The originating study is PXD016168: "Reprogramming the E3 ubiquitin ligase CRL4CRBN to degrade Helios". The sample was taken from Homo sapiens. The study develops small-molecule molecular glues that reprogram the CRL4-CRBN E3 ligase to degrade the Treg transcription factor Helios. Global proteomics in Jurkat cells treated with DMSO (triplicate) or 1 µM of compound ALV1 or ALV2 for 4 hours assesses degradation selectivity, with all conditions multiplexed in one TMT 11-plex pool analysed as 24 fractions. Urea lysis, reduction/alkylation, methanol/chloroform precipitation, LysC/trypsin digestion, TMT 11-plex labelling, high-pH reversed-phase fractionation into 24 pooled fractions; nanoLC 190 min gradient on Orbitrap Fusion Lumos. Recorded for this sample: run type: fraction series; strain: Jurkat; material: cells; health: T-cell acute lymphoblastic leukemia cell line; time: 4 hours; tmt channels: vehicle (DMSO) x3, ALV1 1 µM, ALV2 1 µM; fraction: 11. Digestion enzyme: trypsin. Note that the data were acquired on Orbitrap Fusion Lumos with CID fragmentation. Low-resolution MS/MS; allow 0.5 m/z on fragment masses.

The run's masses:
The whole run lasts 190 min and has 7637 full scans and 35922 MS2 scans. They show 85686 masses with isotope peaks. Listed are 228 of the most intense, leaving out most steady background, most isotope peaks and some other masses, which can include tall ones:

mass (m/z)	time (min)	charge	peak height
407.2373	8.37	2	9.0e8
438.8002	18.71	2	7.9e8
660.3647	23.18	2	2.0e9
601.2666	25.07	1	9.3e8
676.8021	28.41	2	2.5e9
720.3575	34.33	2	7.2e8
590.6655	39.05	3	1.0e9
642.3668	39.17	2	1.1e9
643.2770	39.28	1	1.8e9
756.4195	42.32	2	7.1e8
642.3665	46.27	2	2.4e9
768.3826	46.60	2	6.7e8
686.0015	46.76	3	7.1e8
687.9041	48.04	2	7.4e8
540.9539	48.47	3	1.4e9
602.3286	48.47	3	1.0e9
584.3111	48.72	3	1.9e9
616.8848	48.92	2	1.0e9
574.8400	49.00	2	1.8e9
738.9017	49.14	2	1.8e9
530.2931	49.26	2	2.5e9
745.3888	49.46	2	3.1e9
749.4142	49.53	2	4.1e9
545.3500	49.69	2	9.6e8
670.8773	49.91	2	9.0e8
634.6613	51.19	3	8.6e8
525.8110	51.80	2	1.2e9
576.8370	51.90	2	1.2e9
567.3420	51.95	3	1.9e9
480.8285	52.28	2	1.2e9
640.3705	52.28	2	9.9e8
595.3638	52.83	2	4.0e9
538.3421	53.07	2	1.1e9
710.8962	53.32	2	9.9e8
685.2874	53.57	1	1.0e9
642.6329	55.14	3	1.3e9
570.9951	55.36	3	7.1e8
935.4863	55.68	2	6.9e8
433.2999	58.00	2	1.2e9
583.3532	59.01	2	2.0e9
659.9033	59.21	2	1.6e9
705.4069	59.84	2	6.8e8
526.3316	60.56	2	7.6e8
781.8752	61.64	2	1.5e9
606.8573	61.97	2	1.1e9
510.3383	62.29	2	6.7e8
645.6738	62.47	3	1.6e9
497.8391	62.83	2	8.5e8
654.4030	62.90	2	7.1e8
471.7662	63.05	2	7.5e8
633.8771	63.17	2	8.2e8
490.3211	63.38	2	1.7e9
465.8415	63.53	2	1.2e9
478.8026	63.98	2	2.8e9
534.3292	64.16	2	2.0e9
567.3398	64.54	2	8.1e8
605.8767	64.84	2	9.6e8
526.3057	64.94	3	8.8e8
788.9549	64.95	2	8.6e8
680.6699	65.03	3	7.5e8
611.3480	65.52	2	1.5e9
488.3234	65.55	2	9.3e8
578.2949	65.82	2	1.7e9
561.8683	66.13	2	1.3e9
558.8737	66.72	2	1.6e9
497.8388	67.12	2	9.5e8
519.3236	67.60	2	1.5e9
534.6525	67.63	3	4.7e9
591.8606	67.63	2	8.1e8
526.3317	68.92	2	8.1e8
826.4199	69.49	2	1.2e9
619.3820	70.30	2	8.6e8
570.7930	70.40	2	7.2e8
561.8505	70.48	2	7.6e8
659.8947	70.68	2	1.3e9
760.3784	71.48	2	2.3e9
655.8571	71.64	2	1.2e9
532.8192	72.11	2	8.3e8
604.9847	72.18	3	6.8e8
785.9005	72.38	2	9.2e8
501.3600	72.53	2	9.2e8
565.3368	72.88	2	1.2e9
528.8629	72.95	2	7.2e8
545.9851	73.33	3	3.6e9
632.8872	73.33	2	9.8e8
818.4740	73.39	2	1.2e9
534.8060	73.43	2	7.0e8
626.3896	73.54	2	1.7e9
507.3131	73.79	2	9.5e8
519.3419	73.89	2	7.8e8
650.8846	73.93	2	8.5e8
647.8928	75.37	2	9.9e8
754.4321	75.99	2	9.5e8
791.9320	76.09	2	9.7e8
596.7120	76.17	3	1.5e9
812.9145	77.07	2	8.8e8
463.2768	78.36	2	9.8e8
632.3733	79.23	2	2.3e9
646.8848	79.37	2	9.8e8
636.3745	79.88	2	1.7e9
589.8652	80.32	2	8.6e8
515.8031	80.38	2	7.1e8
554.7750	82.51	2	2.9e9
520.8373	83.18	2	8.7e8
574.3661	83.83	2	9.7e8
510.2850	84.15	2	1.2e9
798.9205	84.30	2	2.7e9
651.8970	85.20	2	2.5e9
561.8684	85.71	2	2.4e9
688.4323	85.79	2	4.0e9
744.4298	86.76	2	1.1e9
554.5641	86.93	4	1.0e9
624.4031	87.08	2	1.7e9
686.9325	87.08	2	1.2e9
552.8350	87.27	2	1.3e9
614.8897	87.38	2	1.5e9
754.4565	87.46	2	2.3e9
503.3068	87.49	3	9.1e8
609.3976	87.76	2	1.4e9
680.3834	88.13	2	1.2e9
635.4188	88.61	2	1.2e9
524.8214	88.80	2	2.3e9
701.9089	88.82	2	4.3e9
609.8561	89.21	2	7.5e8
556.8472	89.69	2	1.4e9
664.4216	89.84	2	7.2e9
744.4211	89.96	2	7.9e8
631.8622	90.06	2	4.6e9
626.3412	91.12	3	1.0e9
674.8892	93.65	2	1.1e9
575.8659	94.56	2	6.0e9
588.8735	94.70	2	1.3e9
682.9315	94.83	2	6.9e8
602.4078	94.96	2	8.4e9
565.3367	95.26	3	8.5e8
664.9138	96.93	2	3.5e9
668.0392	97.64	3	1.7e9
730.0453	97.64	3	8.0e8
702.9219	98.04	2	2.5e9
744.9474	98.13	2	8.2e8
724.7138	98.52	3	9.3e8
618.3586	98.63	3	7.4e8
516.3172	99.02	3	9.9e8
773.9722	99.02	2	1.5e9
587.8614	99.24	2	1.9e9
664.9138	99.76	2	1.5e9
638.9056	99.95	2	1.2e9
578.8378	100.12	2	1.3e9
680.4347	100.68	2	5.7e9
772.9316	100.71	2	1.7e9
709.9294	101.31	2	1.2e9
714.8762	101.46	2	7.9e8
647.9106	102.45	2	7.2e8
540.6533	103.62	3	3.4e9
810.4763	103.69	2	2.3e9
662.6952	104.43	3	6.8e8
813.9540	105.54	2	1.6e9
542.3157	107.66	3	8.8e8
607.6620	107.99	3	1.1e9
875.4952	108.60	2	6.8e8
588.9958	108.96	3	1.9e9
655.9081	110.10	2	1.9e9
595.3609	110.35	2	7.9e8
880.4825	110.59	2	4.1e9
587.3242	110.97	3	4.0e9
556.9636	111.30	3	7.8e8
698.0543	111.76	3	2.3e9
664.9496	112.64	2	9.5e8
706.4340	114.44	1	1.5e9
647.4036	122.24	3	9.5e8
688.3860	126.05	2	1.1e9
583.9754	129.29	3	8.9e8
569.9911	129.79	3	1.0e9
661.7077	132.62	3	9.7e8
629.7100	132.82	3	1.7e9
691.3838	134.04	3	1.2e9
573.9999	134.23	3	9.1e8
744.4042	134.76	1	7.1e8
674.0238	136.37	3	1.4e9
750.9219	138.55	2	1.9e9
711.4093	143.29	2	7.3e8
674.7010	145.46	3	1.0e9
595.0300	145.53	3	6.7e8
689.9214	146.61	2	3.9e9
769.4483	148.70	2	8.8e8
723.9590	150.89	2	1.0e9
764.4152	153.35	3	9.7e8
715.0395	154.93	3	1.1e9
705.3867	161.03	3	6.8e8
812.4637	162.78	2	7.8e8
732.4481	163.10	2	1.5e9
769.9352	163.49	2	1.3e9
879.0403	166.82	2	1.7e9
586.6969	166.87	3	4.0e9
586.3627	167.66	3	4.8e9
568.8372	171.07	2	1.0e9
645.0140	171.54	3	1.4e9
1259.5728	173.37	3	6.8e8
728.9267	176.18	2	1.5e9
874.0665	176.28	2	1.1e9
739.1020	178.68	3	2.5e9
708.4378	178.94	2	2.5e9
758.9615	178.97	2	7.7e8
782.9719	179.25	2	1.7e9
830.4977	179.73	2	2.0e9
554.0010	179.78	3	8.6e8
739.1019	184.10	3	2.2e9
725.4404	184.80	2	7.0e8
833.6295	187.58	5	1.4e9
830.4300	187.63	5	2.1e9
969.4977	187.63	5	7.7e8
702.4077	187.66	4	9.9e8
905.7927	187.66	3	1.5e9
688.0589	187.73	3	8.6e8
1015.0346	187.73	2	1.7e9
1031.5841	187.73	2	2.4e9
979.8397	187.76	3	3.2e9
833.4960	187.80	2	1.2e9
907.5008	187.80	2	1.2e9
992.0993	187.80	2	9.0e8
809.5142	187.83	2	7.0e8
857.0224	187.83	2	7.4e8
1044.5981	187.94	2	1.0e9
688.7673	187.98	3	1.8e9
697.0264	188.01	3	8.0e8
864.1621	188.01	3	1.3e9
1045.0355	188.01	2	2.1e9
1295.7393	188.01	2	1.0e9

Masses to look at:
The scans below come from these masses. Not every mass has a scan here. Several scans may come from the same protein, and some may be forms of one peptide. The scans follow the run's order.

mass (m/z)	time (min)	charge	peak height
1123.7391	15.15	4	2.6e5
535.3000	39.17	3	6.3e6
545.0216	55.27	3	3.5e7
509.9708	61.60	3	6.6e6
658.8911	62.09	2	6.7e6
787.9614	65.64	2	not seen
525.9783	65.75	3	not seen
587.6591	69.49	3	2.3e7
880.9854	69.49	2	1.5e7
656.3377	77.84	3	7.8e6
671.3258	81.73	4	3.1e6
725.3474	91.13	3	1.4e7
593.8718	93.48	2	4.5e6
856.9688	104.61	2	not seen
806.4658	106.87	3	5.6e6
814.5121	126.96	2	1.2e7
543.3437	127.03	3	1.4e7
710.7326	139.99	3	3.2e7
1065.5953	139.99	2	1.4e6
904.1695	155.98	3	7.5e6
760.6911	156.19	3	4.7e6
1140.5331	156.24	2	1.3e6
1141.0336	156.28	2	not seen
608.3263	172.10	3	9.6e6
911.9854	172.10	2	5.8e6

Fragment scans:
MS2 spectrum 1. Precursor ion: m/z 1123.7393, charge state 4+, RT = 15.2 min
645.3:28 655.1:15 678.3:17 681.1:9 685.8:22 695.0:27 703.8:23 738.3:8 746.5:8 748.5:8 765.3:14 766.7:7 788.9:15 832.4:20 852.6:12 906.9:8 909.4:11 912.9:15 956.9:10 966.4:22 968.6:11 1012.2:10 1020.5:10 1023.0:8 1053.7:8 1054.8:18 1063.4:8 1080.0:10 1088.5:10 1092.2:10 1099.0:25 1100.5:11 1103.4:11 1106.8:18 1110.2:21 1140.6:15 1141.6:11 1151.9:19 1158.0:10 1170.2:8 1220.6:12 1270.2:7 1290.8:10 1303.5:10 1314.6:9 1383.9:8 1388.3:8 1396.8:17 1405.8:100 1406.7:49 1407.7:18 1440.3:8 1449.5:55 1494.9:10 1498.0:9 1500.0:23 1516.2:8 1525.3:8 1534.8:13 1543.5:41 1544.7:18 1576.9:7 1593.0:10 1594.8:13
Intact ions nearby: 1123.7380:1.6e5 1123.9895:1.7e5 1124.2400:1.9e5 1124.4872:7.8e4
Top candidate: none found

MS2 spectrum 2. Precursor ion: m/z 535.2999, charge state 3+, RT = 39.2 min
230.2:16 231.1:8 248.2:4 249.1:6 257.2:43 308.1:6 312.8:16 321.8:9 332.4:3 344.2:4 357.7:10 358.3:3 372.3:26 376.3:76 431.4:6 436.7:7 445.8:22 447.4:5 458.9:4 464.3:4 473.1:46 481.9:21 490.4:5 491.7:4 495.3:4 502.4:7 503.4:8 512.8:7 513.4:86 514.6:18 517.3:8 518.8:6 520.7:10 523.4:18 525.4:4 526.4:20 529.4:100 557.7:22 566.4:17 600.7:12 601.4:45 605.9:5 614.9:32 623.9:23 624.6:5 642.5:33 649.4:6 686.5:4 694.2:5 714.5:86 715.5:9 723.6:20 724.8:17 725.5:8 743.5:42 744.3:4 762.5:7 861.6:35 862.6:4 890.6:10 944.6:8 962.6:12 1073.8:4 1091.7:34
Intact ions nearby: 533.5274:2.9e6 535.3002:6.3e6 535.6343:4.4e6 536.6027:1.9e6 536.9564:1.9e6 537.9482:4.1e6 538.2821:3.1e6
Top candidate: [TMT6plex]-QDQLFTEHK[TMT6plex]
Certainty: confident
Alternative assignments: n/a
From: GATOR2 complex protein WDR24 (WDR24, Q96S15)
Ions assigned:
- 257.2: y2++
- 321.8: y3++
- 357.7: b4++
- 372.3: y4++
- 376.3: y1
- 431.4: b5++
- 445.8: y5++
- 473.1: b6-H2O++ or b2
- 481.9: b6++
- 495.3: y2-H2O
- 502.4: y6++
- 513.4: y2
- 529.4: precursor-H2O+++
- 566.4: y7++
- 601.4: b3
- 605.9: b8-H2O++
- 614.9: b8++
- 623.9: y8++
- 642.5: y3
- 714.5: b4
- 715.5: b4 isotope
- 725.5: y4-H2O
- 743.5: y4
- 744.3: y4 isotope
- 861.6: b5
- 862.6: b5 isotope
- 890.6: y5
- 962.6: b6
- 1091.7: b7

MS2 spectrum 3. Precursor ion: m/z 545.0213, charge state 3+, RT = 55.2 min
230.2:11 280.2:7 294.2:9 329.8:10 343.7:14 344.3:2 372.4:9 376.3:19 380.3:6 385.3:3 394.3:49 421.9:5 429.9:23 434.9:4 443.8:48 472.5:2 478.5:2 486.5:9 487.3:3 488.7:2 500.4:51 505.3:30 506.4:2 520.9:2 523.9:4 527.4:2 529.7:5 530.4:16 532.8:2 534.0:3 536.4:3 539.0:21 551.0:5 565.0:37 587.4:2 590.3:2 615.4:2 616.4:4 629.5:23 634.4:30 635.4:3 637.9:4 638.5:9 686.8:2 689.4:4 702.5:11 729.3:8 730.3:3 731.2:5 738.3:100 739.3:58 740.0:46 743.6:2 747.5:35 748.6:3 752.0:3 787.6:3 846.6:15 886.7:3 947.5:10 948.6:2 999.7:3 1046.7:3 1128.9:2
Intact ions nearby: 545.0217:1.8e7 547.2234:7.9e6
Top candidate: [TMT6plex]-K[TMT6plex]VTVLEEK[TMT6plex]
Certainty: confident
Alternative assignments: n/a
From: Thyroid receptor-interacting protein 11 (TRIP11, Q15643)
Ions assigned:
- 294.2: b1++
- 343.7: b2++
- 376.3: y1
- 394.3: b3++
- 434.9: b4-H2O++
- 443.8: b4++
- 500.4: b5++
- 505.3: y2
- 506.4: y2 isotope
- 523.9: y7++
- 539.0: precursor-H2O+++
- 565.0: b6++
- 587.4: b1
- 616.4: y3-H2O
- 629.5: b7++
- 634.4: y3
- 635.4: y3 isotope
- 747.5: y4
- 748.6: y4 isotope
- 787.6: b3
- 846.6: y5
- 886.7: b4
- 947.5: y6
- 948.6: y6 isotope
- 999.7: b5
- 1046.7: y7
- 1128.9: b6

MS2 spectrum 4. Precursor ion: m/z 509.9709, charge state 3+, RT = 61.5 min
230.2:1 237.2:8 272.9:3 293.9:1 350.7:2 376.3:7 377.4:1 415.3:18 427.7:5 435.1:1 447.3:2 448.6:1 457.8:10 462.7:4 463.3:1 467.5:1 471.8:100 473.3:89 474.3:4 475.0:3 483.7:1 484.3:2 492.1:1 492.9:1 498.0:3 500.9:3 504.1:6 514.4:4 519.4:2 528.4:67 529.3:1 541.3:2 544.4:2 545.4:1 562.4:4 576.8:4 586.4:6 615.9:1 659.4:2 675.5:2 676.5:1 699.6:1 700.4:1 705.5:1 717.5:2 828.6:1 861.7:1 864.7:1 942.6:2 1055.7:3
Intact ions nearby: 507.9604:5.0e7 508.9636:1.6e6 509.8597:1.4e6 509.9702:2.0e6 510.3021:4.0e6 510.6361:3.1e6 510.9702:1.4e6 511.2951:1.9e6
Top candidate: [TMT6plex]-THTMELLPK[TMT6plex]
Certainty: confident
Alternative assignments: n/a
From: Probable JmjC domain-containing histone demethylation protein 2C (JMJD1C, Q15652)
Ions assigned:
- 237.2: y2++
- 376.3: y1
- 377.4: y1 isotope
- 415.3: b5++ or y5++
- 471.8: b6++
- 473.3: y2
- 474.3: y2 isotope
- 504.1: precursor-H2O+++
- 519.4: b7-H2O++
- 528.4: b7++
- 576.8: b8++
- 586.4: y3
- 942.6: b6
- 1055.7: b7

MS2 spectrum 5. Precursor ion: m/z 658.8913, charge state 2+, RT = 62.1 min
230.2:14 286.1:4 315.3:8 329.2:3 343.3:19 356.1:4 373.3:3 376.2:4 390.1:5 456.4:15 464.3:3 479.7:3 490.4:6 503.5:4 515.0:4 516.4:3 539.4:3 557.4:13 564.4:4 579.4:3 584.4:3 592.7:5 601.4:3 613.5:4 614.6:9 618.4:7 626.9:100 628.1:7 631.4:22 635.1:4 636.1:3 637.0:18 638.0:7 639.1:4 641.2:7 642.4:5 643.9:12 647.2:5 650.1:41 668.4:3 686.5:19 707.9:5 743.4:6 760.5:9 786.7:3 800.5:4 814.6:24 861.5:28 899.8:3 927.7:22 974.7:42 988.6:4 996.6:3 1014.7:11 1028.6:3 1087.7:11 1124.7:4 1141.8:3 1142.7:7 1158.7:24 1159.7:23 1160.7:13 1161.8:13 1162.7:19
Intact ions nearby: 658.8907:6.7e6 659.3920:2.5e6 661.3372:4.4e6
Top candidate: [TMT6plex]-LLTEQLSQR
Certainty: confident
Alternative assignments: n/a
From: Pericentrin (PCNT, O95613)
Ions assigned:
- 315.3: a1
- 343.3: b1
- 373.3: y3-NH3
- 390.1: y3
- 456.4: b2
- 503.5: y4
- 539.4: b3-H2O
- 557.4: b3
- 613.5: y5-H2O
- 631.4: y5
- 650.1: precursor-H2O++
- 668.4: b4-H2O
- 686.5: b4
- 743.4: y6-NH3
- 760.5: y6
- 814.6: b5
- 861.5: y7
- 927.7: b6
- 974.7: y8
- 996.6: b7-H2O
- 1014.7: b7
- 1124.7: b8-H2O
- 1142.7: b8

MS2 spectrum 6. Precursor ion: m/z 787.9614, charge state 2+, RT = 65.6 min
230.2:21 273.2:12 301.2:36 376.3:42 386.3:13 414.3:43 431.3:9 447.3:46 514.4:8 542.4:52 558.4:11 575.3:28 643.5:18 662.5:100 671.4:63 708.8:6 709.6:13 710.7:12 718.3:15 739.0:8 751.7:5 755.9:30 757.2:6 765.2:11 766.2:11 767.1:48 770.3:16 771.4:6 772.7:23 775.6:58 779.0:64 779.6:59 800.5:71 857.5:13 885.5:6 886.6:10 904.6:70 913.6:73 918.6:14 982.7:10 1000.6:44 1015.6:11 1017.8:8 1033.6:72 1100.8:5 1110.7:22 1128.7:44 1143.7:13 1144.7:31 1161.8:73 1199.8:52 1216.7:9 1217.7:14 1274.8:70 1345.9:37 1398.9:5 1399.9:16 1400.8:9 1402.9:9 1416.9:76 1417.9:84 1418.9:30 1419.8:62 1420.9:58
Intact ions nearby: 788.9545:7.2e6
Top candidate: [TMT6plex]-ALQEELSQAK[TMT6plex]
Certainty: confident
Alternative assignments: n/a
From: FYVE and coiled-coil domain-containing protein 1 (FYCO1, Q9BQS8)
Ions assigned:
- 273.2: a1
- 301.2: b1
- 376.3: y1
- 386.3: a2
- 414.3: b2
- 447.3: y2
- 514.4: a3
- 542.4: b3
- 558.4: y3-NH3
- 575.3: y3
- 643.5: a4
- 662.5: y4
- 671.4: b4
- 775.6: y5
- 779.0: precursor-H2O++
- 800.5: b5
- 885.5: a6
- 886.6: y6-H2O
- 904.6: y6
- 913.6: b6
- 982.7: b7-H2O
- 1000.6: b7
- 1015.6: y7-H2O
- 1033.6: y7
- 1100.8: a8
- 1110.7: b8-H2O
- 1128.7: b8
- 1143.7: y8-H2O
- 1161.8: y8
- 1199.8: b9
- 1274.8: y9

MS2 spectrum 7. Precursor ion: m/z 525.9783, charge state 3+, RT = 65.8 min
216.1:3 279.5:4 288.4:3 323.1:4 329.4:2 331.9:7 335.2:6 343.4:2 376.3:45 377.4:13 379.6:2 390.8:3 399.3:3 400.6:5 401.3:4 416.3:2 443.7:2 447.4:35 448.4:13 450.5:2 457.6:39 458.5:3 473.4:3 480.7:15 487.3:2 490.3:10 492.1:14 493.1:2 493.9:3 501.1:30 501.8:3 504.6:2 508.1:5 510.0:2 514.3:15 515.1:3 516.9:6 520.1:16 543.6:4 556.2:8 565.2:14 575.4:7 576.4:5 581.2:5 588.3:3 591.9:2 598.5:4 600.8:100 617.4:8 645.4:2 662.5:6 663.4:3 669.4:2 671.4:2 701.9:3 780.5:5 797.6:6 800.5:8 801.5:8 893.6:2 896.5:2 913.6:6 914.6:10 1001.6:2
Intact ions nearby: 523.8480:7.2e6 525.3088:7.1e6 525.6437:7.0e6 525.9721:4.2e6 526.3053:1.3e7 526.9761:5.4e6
Top candidate: [TMT6plex]-ALQEELSQAK[TMT6plex] selected as M+1
Certainty: confident
Alternative assignments: n/a
From: FYVE and coiled-coil domain-containing protein 1 (FYCO1, Q9BQS8)
Ions assigned:
- 376.3: y1
- 377.4: y1 isotope
- 447.4: y2
- 448.4: y2 isotope
- 457.6: b6++
- 492.1: b7-H2O++
- 501.1: b7++
- 565.2: b8++
- 575.4: y3
- 600.8: b9++
- 645.4: y4-NH3
- 662.5: y4
- 800.5: b5
- 896.5: b6-NH3
- 913.6: b6

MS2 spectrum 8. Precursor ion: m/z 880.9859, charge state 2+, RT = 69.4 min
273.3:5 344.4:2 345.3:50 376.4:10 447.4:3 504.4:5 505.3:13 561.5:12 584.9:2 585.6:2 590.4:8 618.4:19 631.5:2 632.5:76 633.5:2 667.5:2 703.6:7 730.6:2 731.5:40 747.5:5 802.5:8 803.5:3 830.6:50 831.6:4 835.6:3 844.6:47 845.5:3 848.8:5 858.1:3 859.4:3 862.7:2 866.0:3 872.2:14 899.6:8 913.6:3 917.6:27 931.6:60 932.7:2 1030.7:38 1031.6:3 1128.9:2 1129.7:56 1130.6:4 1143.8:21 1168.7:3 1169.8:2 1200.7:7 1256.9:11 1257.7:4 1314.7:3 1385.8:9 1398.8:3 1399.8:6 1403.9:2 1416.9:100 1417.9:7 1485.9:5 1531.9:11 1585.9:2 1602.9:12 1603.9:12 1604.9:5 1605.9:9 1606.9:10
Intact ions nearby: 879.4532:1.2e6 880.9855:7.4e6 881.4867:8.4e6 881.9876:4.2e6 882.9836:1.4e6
Top candidate: [TMT6plex]-N[Deamidated]C[Carbamidomethyl]IIVSPDAGGAK[TMT6plex]
Certainty: confident
Alternative assignments: n/a
From: Ribose-phosphate pyrophosphokinase 2 (PRPS2, P11908) (or a close relative)
Ions assigned:
- 345.3: b1
- 376.4: y1
- 447.4: y2
- 504.4: y3
- 505.3: b2
- 561.5: y4
- 590.4: a3
- 618.4: b3
- 632.5: y5
- 633.5: y5 isotope
- 703.6: a4
- 730.6: y6-NH3
- 731.5: b4
- 747.5: y6
- 802.5: a5
- 830.6: b5
- 831.6: b5 isotope
- 844.6: y7
- 845.5: y7 isotope
- 872.2: precursor-H2O++
- 899.6: b6-H2O
- 913.6: y8-H2O
- 917.6: b6
- 931.6: y8
- 932.7: y8 isotope
- 1030.7: y9
- 1031.6: y9 isotope
- 1129.7: b8
- 1130.6: b8 isotope
- 1143.8: y10
- 1200.7: b9
- 1256.9: y11
- 1257.7: b10
- 1314.7: b11
- 1385.8: b12
- 1398.8: y12-H2O
- 1399.8: y12-NH3
- 1416.9: y12
- 1417.9: y12 isotope

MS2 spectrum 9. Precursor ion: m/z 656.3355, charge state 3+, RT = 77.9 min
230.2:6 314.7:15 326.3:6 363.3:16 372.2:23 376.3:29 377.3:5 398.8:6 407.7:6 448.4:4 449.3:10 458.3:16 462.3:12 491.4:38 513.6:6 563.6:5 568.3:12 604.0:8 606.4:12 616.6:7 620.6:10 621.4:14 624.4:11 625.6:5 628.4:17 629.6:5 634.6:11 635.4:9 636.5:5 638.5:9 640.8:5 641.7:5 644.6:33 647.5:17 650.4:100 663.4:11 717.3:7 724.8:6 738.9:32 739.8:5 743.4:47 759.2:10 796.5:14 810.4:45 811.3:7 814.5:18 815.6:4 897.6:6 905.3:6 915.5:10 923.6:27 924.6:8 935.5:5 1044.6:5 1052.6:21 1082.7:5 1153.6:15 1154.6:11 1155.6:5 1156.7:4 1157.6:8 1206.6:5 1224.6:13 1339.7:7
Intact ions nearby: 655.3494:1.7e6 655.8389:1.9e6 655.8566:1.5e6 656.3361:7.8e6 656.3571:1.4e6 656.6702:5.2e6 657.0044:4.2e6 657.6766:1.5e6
Top candidate: [TMT6plex]-DNFGFIETAN[Deamidated]HDK[TMT6plex]
Certainty: confident
Alternative assignments: n/a
From: Cold shock domain-containing protein E1 (CSDE1, O75534)
Ions assigned:
- 314.7: y3++
- 372.2: y4++
- 376.3: y1
- 377.3: y1 isotope
- 407.7: y5++
- 458.3: y6++
- 462.3: b6++
- 491.4: y2
- 568.3: b8-H2O++
- 604.0: b9-H2O++
- 606.4: b3
- 628.4: y3
- 650.4: precursor-H2O+++
- 663.4: b4
- 738.9: b11++
- 743.4: y4
- 796.5: b12++ or y5-H2O
- 810.4: b5
- 811.3: b5 isotope
- 814.5: y5
- 815.6: y5 isotope
- 915.5: y6
- 923.6: b6
- 924.6: b6 isotope
- 1044.6: y7
- 1052.6: b7
- 1153.6: b8
- 1154.6: b8 isotope
- 1157.6: y8
- 1206.6: b9-H2O
- 1224.6: b9
- 1339.7: b10

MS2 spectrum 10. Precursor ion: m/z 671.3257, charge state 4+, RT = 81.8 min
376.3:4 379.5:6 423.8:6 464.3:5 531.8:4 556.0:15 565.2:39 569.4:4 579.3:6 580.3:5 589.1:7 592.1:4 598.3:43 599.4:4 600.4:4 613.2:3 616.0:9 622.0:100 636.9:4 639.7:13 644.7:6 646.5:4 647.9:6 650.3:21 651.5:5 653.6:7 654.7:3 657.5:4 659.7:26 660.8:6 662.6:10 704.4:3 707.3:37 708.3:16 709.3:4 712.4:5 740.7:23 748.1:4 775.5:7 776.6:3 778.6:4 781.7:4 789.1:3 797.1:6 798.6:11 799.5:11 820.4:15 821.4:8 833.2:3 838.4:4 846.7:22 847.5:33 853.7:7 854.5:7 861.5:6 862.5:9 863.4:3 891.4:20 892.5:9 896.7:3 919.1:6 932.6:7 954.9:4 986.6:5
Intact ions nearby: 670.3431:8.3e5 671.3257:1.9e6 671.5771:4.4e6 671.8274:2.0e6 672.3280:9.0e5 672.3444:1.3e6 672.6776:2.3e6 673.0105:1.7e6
Top candidate: [TMT6plex]-EMLTAALQTDHDHVAIGADC[Carbamidomethyl]ER
Certainty: confident
Alternative assignments: n/a
From: Transcription elongation factor A protein 2 (TCEA2, Q15560)
Ions assigned:
- 464.3: y3
- 565.2: b13+++
- 579.3: y4
- 598.3: b14+++
- 622.0: y11++
- 650.3: y5
- 651.5: y5 isotope
- 704.4: b4
- 707.3: y6
- 708.3: y6 isotope
- 740.7: b19+++
- 775.5: b5
- 776.6: b5 isotope
- 798.6: y14++
- 820.4: y7
- 821.4: y7 isotope
- 862.5: y15++
- 891.4: y8
- 892.5: y8 isotope
- 919.1: y16++

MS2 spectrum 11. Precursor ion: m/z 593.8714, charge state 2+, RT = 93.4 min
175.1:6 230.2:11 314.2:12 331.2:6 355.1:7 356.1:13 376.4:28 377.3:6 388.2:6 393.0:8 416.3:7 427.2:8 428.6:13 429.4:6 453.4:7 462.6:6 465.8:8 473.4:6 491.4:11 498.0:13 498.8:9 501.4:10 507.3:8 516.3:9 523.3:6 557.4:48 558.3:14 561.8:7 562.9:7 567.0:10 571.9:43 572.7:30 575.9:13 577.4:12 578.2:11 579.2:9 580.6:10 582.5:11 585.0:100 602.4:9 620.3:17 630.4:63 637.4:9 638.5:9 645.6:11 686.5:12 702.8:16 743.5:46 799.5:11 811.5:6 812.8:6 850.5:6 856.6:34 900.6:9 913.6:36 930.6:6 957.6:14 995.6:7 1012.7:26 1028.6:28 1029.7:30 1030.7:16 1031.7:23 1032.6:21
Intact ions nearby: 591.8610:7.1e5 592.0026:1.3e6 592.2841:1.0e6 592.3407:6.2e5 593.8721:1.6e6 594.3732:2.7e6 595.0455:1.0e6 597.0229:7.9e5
Top candidate: [TMT6plex]-GTIEILGVR
Certainty: confident
Alternative assignments: n/a
From: a variant or close relative of Large ribosomal subunit protein uL10 (RPLP0, P05388)
Ions assigned:
- 175.1: y1
- 314.2: y3-NH3
- 331.2: y3
- 388.2: b2
- 473.4: a3
- 501.4: b3
- 557.4: y5
- 558.3: y5 isotope
- 585.0: precursor-H2O++
- 630.4: b4
- 686.5: y6
- 743.5: b5
- 799.5: y7
- 856.6: b6
- 900.6: y8
- 913.6: b7
- 1012.7: b8

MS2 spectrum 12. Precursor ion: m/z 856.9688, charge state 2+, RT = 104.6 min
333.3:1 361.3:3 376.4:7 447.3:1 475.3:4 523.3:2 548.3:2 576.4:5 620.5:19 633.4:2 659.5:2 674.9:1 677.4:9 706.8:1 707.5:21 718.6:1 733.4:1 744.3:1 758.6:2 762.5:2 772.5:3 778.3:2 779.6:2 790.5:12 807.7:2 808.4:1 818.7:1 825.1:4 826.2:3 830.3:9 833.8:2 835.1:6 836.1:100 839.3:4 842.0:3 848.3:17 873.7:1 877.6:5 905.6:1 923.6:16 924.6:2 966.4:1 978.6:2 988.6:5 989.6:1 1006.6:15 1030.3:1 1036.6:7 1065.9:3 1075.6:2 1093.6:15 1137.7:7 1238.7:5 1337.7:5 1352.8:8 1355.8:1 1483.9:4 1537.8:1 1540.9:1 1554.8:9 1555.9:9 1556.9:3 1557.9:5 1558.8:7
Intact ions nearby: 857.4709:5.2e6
Top candidate: [TMT6plex]-MNTTLSESPFK[TMT6plex]
Certainty: confident
Alternative assignments: n/a
From: Inorganic pyrophosphatase (PPA1, Q15181)
Ions assigned:
- 361.3: b1
- 376.4: y1
- 475.3: b2
- 576.4: b3
- 620.5: y3
- 677.4: b4
- 707.5: y4
- 772.5: b5-H2O
- 790.5: b5
- 848.3: precursor-H2O++
- 877.6: b6
- 923.6: y6
- 924.6: y6 isotope
- 988.6: b7-H2O
- 1006.6: b7
- 1036.6: y7
- 1075.6: b8-H2O
- 1093.6: b8
- 1137.7: y8
- 1238.7: y9
- 1337.7: b10
- 1352.8: y10

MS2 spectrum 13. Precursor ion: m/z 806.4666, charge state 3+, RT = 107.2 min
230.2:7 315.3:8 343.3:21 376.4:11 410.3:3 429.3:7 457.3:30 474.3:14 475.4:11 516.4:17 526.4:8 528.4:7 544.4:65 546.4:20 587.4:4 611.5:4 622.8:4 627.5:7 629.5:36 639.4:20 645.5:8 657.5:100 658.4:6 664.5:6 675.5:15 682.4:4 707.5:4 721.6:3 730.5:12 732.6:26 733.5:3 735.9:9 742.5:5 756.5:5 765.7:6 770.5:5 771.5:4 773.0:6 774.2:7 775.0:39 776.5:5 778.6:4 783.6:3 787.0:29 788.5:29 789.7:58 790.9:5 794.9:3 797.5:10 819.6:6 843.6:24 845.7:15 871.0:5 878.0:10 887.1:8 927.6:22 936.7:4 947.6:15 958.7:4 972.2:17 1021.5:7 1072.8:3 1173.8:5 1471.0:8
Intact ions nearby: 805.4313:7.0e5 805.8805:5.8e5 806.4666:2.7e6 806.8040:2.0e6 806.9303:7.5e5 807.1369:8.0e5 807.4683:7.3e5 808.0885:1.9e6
Top candidate: [TMT6plex]-AQVPGHQPEATNLISVAVK[TMT6plex]
Certainty: confident
Alternative assignments: n/a
From: Uncharacterized aarF domain-containing protein kinase 2 (ADCK2, Q7Z695)
Ions assigned:
- 376.4: y1
- 410.3: b6++
- 429.3: b2
- 457.3: y2-H2O
- 474.3: b7++
- 475.4: y2
- 546.4: y3
- 627.5: y4-H2O
- 645.5: y4
- 682.4: b5
- 721.6: b12-H2O++
- 730.5: b12++
- 732.6: y5
- 733.5: y5 isotope
- 735.9: y12++
- 787.0: b13++
- 819.6: b6
- 843.6: b14++
- 845.7: y6
- 878.0: b15-H2O++
- 887.1: b15++
- 927.6: b16-H2O++
- 947.6: b7
- 958.7: y7
- 972.2: b17++
- 1021.5: b18++
- 1072.8: y8
- 1471.0: y12

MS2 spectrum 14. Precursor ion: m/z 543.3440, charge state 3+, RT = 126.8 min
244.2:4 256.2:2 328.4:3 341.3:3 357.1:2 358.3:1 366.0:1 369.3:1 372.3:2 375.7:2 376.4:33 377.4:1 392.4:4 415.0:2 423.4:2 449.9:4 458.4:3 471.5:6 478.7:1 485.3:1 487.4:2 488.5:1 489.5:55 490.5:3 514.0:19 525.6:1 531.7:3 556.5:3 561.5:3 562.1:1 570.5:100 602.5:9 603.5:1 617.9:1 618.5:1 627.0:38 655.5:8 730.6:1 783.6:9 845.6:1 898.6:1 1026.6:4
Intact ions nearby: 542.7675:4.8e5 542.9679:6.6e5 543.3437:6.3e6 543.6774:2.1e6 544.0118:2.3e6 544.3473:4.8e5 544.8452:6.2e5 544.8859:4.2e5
Top candidate: [TMT6plex]-QIALQDQLLK[TMT6plex]
Certainty: confident
Alternative assignments: n/a
From: Thyroid receptor-interacting protein 11 (TRIP11, Q15643)
Ions assigned:
- 328.4: b4++
- 376.4: y1
- 377.4: y1 isotope
- 392.4: b5++
- 423.4: y5++
- 449.9: b6++
- 489.5: y2
- 490.5: y2 isotope
- 514.0: b7++
- 561.5: b8-H2O++
- 570.5: b8++
- 602.5: y3
- 603.5: y3 isotope
- 627.0: b9++
- 655.5: b4
- 783.6: b5
- 845.6: y5
- 898.6: b6
- 1026.6: b7

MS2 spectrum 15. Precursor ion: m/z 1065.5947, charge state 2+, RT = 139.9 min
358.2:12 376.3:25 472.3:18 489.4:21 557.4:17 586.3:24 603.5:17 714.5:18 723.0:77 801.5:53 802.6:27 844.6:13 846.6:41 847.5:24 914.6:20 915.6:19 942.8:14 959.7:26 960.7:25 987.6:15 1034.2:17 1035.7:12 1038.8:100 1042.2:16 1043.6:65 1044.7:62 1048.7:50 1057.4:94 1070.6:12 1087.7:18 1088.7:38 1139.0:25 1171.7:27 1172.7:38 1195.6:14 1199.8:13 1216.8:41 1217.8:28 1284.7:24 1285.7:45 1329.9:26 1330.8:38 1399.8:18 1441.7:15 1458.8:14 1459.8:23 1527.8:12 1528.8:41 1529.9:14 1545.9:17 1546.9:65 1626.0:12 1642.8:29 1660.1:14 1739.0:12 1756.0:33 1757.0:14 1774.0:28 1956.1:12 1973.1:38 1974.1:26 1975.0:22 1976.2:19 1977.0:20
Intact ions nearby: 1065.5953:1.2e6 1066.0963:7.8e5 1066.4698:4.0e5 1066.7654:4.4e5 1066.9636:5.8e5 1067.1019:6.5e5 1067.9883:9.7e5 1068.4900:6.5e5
Top candidate: [TMT6plex]-QNLSELEQLNENLK[TMT6plex]
Certainty: confident
Alternative assignments: n/a
From: Thyroid receptor-interacting protein 11 (TRIP11, Q15643)
Ions assigned:
- 358.2: b1
- 376.3: y1
- 472.3: b2
- 489.4: y2
- 557.4: a3
- 603.5: y3
- 714.5: y4-H2O
- 801.5: b5
- 802.6: b5 isotope
- 846.6: y5
- 847.5: y5 isotope
- 914.6: b6
- 959.7: y6
- 1043.6: b7
- 1070.6: y7-NH3
- 1087.7: y7
- 1171.7: b8
- 1199.8: y8-NH3
- 1216.8: y8
- 1217.8: y8 isotope
- 1284.7: b9
- 1329.9: y9
- 1458.8: y10
- 1527.8: b11
- 1528.8: y11-NH3
- 1529.9: y11-NH3 isotope
- 1545.9: y11
- 1756.0: y13-NH3
- 1757.0: y13-NH3 isotope

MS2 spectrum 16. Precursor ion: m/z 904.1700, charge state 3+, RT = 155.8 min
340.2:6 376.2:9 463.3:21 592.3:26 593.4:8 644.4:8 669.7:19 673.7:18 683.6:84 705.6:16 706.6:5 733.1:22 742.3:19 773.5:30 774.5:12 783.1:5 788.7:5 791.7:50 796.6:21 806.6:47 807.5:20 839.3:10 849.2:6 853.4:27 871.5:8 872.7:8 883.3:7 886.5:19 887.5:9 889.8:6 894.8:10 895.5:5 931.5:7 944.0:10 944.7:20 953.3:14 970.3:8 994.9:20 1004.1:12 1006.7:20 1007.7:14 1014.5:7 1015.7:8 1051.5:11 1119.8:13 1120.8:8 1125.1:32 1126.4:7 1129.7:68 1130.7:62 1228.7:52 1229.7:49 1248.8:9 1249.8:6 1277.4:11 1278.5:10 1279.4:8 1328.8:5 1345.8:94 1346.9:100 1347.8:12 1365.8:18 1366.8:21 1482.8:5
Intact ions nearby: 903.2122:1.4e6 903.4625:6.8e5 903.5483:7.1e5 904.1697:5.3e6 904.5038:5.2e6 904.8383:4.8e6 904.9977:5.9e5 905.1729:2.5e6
Top candidate: [TMT6plex]-TEALELQDVHPELTVTIESK[TMT6plex]
Certainty: confident
Alternative assignments: n/a
From: Zinc finger protein 318 (ZNF318, Q5VUA4)
Ions assigned:
- 376.2: y1
- 463.3: y2
- 592.3: y3
- 593.4: y3 isotope
- 644.4: b4
- 673.7: y10++
- 683.6: b10++
- 705.6: y4
- 706.6: y4 isotope
- 733.1: y11-H2O++
- 742.3: y11++
- 773.5: b5
- 774.5: b5 isotope
- 791.7: y12++
- 796.6: b12++
- 806.6: y5
- 807.5: y5 isotope
- 849.2: y13++
- 853.4: b13++
- 886.5: b6
- 887.5: b6 isotope
- 944.0: b15-H2O++
- 953.3: b15++
- 1006.7: y7
- 1007.7: y7 isotope
- 1014.5: b7
- 1119.8: y8
- 1120.8: y8 isotope
- 1125.1: b18++
- 1126.4: y18++
- 1129.7: b8
- 1228.7: b9
- 1229.7: b9 isotope
- 1248.8: y9
- 1249.8: y9 isotope
- 1328.8: y10-NH3
- 1345.8: y10
- 1346.9: y10 isotope
- 1365.8: b10
- 1482.8: y11

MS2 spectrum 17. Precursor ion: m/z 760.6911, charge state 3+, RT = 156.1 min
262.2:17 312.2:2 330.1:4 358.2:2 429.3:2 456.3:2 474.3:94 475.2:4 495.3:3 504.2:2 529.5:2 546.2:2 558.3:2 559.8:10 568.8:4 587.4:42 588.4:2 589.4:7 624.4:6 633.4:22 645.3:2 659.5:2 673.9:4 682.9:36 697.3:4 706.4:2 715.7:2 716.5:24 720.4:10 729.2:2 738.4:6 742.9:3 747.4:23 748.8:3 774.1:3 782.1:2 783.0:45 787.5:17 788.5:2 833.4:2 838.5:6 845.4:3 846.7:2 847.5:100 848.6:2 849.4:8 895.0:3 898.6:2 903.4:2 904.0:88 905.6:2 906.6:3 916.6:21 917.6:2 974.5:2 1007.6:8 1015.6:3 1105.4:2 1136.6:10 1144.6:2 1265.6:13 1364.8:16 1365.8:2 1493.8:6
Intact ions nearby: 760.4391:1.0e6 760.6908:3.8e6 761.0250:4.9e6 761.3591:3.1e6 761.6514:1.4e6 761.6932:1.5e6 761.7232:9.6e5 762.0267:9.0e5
Top candidate: [TMT6plex]-DMLMEGTEEVEAELPDSR
Certainty: confident
Alternative assignments: n/a
From: Thyroid receptor-interacting protein 11 (TRIP11, Q15643)
Ions assigned:
- 262.2: y2
- 456.3: y4-H2O
- 474.3: y4
- 475.2: y4 isotope
- 587.4: y5
- 588.4: y5 isotope
- 589.4: b3
- 624.4: b9-H2O++
- 633.4: b9++
- 673.9: b10-H2O++
- 682.9: b10++
- 716.5: y6
- 720.4: b4
- 738.4: b11-H2O++
- 747.4: b11++
- 774.1: b12-H2O++
- 783.0: b12++
- 787.5: y7
- 788.5: y7 isotope
- 846.7: y15++
- 847.5: b13++
- 849.4: b5
- 904.0: b14++
- 906.6: b6
- 916.6: y8
- 917.6: y8 isotope
- 1007.6: b7
- 1015.6: y9
- 1136.6: b8
- 1144.6: y10
- 1265.6: b9
- 1364.8: b10
- 1365.8: b10 isotope
- 1493.8: b11

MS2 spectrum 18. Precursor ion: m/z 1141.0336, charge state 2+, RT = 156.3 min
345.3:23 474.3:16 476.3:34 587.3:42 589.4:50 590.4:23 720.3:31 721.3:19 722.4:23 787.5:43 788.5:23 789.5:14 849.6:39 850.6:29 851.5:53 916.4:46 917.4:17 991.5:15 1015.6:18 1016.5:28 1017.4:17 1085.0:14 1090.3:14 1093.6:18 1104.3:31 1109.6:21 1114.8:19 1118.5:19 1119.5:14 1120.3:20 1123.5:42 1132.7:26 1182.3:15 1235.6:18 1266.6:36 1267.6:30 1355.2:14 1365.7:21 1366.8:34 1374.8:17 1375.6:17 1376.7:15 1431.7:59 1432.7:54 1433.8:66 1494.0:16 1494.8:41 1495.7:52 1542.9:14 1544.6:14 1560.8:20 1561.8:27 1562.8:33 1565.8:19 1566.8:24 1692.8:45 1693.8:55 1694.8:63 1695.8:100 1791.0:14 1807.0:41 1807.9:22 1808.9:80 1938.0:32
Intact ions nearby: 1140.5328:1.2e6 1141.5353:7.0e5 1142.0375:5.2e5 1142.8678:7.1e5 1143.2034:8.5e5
Top candidate: [TMT6plex]-DMLMEGTEEVEAELPDSR selected as M+1
Certainty: confident
Alternative assignments: n/a
From: Thyroid receptor-interacting protein 11 (TRIP11, Q15643)
Ions assigned:
- 345.3: b1
- 474.3: y4
- 476.3: b2
- 587.3: y5
- 589.4: b3
- 590.4: b3 isotope
- 720.3: b4
- 721.3: b4 isotope
- 787.5: y7
- 788.5: y7 isotope
- 849.6: b5
- 916.4: y8
- 917.4: y8 isotope
- 1015.6: y9
- 1118.5: b8-H2O
- 1119.5: b8-H2O isotope
- 1374.8: y12
- 1431.7: y13
- 1432.7: y13 isotope
- 1494.0: b11
- 1560.8: y14
- 1693.8: b13
- 1694.8: b13 isotope
- 1807.0: b14
- 1807.9: b14 isotope

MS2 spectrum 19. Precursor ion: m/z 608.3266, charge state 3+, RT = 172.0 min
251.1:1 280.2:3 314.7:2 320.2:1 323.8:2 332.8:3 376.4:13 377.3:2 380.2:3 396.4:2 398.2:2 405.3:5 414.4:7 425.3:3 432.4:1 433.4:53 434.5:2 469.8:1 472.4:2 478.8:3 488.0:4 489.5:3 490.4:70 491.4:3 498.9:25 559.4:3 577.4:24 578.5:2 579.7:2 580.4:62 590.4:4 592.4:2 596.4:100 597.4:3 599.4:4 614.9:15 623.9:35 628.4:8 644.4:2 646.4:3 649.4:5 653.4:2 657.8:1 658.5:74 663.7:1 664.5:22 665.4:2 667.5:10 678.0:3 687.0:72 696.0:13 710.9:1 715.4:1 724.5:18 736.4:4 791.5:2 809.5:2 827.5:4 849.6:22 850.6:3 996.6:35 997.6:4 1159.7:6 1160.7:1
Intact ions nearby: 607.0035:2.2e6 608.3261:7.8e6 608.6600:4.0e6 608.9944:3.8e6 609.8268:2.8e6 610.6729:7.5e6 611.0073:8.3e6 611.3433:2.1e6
Top candidate: [TMT6plex]-DLYDIFYSSGGK[TMT6plex]
Certainty: confident
Alternative assignments: n/a
From: Zinc finger protein 318 (ZNF318, Q5VUA4)
Ions assigned:
- 332.8: y5++
- 376.4: y1
- 377.3: y1 isotope
- 405.3: y6-H2O++
- 414.4: y6++
- 433.4: y2
- 434.5: y2 isotope
- 478.8: y7-H2O++
- 488.0: y7++
- 490.4: y3
- 491.4: y3 isotope
- 498.9: b6++
- 559.4: y4-H2O
- 577.4: y4
- 578.5: y4 isotope
- 580.4: b7++
- 614.9: b8-H2O++
- 623.9: b8++
- 646.4: y5-H2O
- 658.5: b9-H2O++
- 664.5: y5
- 665.4: y5 isotope
- 667.5: b9++
- 687.0: b10-H2O++
- 696.0: b10++
- 724.5: b11++
- 736.4: b4
- 827.5: y6
- 849.6: b5
- 850.6: b5 isotope
- 996.6: b6
- 997.6: b6 isotope
- 1159.7: b7
- 1160.7: b7 isotope

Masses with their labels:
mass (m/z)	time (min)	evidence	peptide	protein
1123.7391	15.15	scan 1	unknown	-
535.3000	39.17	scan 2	[TMT6plex]-QDQLFTEHK[TMT6plex]	WDR24
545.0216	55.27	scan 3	[TMT6plex]-K[TMT6plex]VTVLEEK[TMT6plex]	TRIP11
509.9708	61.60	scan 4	[TMT6plex]-THTMELLPK[TMT6plex]	JMJD1C
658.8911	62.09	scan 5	[TMT6plex]-LLTEQLSQR	PCNT
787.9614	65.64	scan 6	[TMT6plex]-ALQEELSQAK[TMT6plex]	FYCO1
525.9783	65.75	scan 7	[TMT6plex]-ALQEELSQAK[TMT6plex] selected as M+1	FYCO1
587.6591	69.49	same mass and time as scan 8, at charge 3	[TMT6plex]-N[Deamidated]C[Carbamidomethyl]IIVSPDAGGAK[TMT6plex]	PRPS2 (or a close relative)
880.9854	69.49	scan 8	[TMT6plex]-N[Deamidated]C[Carbamidomethyl]IIVSPDAGGAK[TMT6plex]	PRPS2 (or a close relative)
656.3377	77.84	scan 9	[TMT6plex]-DNFGFIETAN[Deamidated]HDK[TMT6plex]	CSDE1
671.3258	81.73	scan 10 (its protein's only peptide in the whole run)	[TMT6plex]-EMLTAALQTDHDHVAIGADC[Carbamidomethyl]ER	TCEA2 (rests on one peptide)
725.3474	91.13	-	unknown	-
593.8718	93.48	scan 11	[TMT6plex]-GTIEILGVR	a variant or close relative of RPLP0
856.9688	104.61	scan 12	[TMT6plex]-MNTTLSESPFK[TMT6plex]	PPA1
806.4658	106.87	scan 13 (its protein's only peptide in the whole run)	[TMT6plex]-AQVPGHQPEATNLISVAVK[TMT6plex]	ADCK2 (rests on one peptide)
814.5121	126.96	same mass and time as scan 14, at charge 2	[TMT6plex]-QIALQDQLLK[TMT6plex]	TRIP11
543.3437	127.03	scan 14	[TMT6plex]-QIALQDQLLK[TMT6plex]	TRIP11
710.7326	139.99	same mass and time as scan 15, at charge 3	[TMT6plex]-QNLSELEQLNENLK[TMT6plex]	TRIP11
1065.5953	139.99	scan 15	[TMT6plex]-QNLSELEQLNENLK[TMT6plex]	TRIP11
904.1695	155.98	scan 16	[TMT6plex]-TEALELQDVHPELTVTIESK[TMT6plex]	ZNF318
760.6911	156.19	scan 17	[TMT6plex]-DMLMEGTEEVEAELPDSR	TRIP11
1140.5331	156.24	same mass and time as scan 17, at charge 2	[TMT6plex]-DMLMEGTEEVEAELPDSR	TRIP11
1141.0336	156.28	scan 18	[TMT6plex]-DMLMEGTEEVEAELPDSR selected as M+1	TRIP11
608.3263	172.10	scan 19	[TMT6plex]-DLYDIFYSSGGK[TMT6plex]	ZNF318
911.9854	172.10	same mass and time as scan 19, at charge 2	[TMT6plex]-DLYDIFYSSGGK[TMT6plex]	ZNF318

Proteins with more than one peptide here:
- Scans 3, 14, 15, 17 and 18: 4 peptides of Thyroid receptor-interacting protein 11 (TRIP11, Q15643). These scans cover residues 36-53, 114-123, 656-669 and 1612-1619 of its 1979 residues.
- Scans 16 and 19: 2 peptides of Zinc finger protein 318 (ZNF318, Q5VUA4). These scans cover residues 1567-1578 and 1977-1996 of its 2279 residues.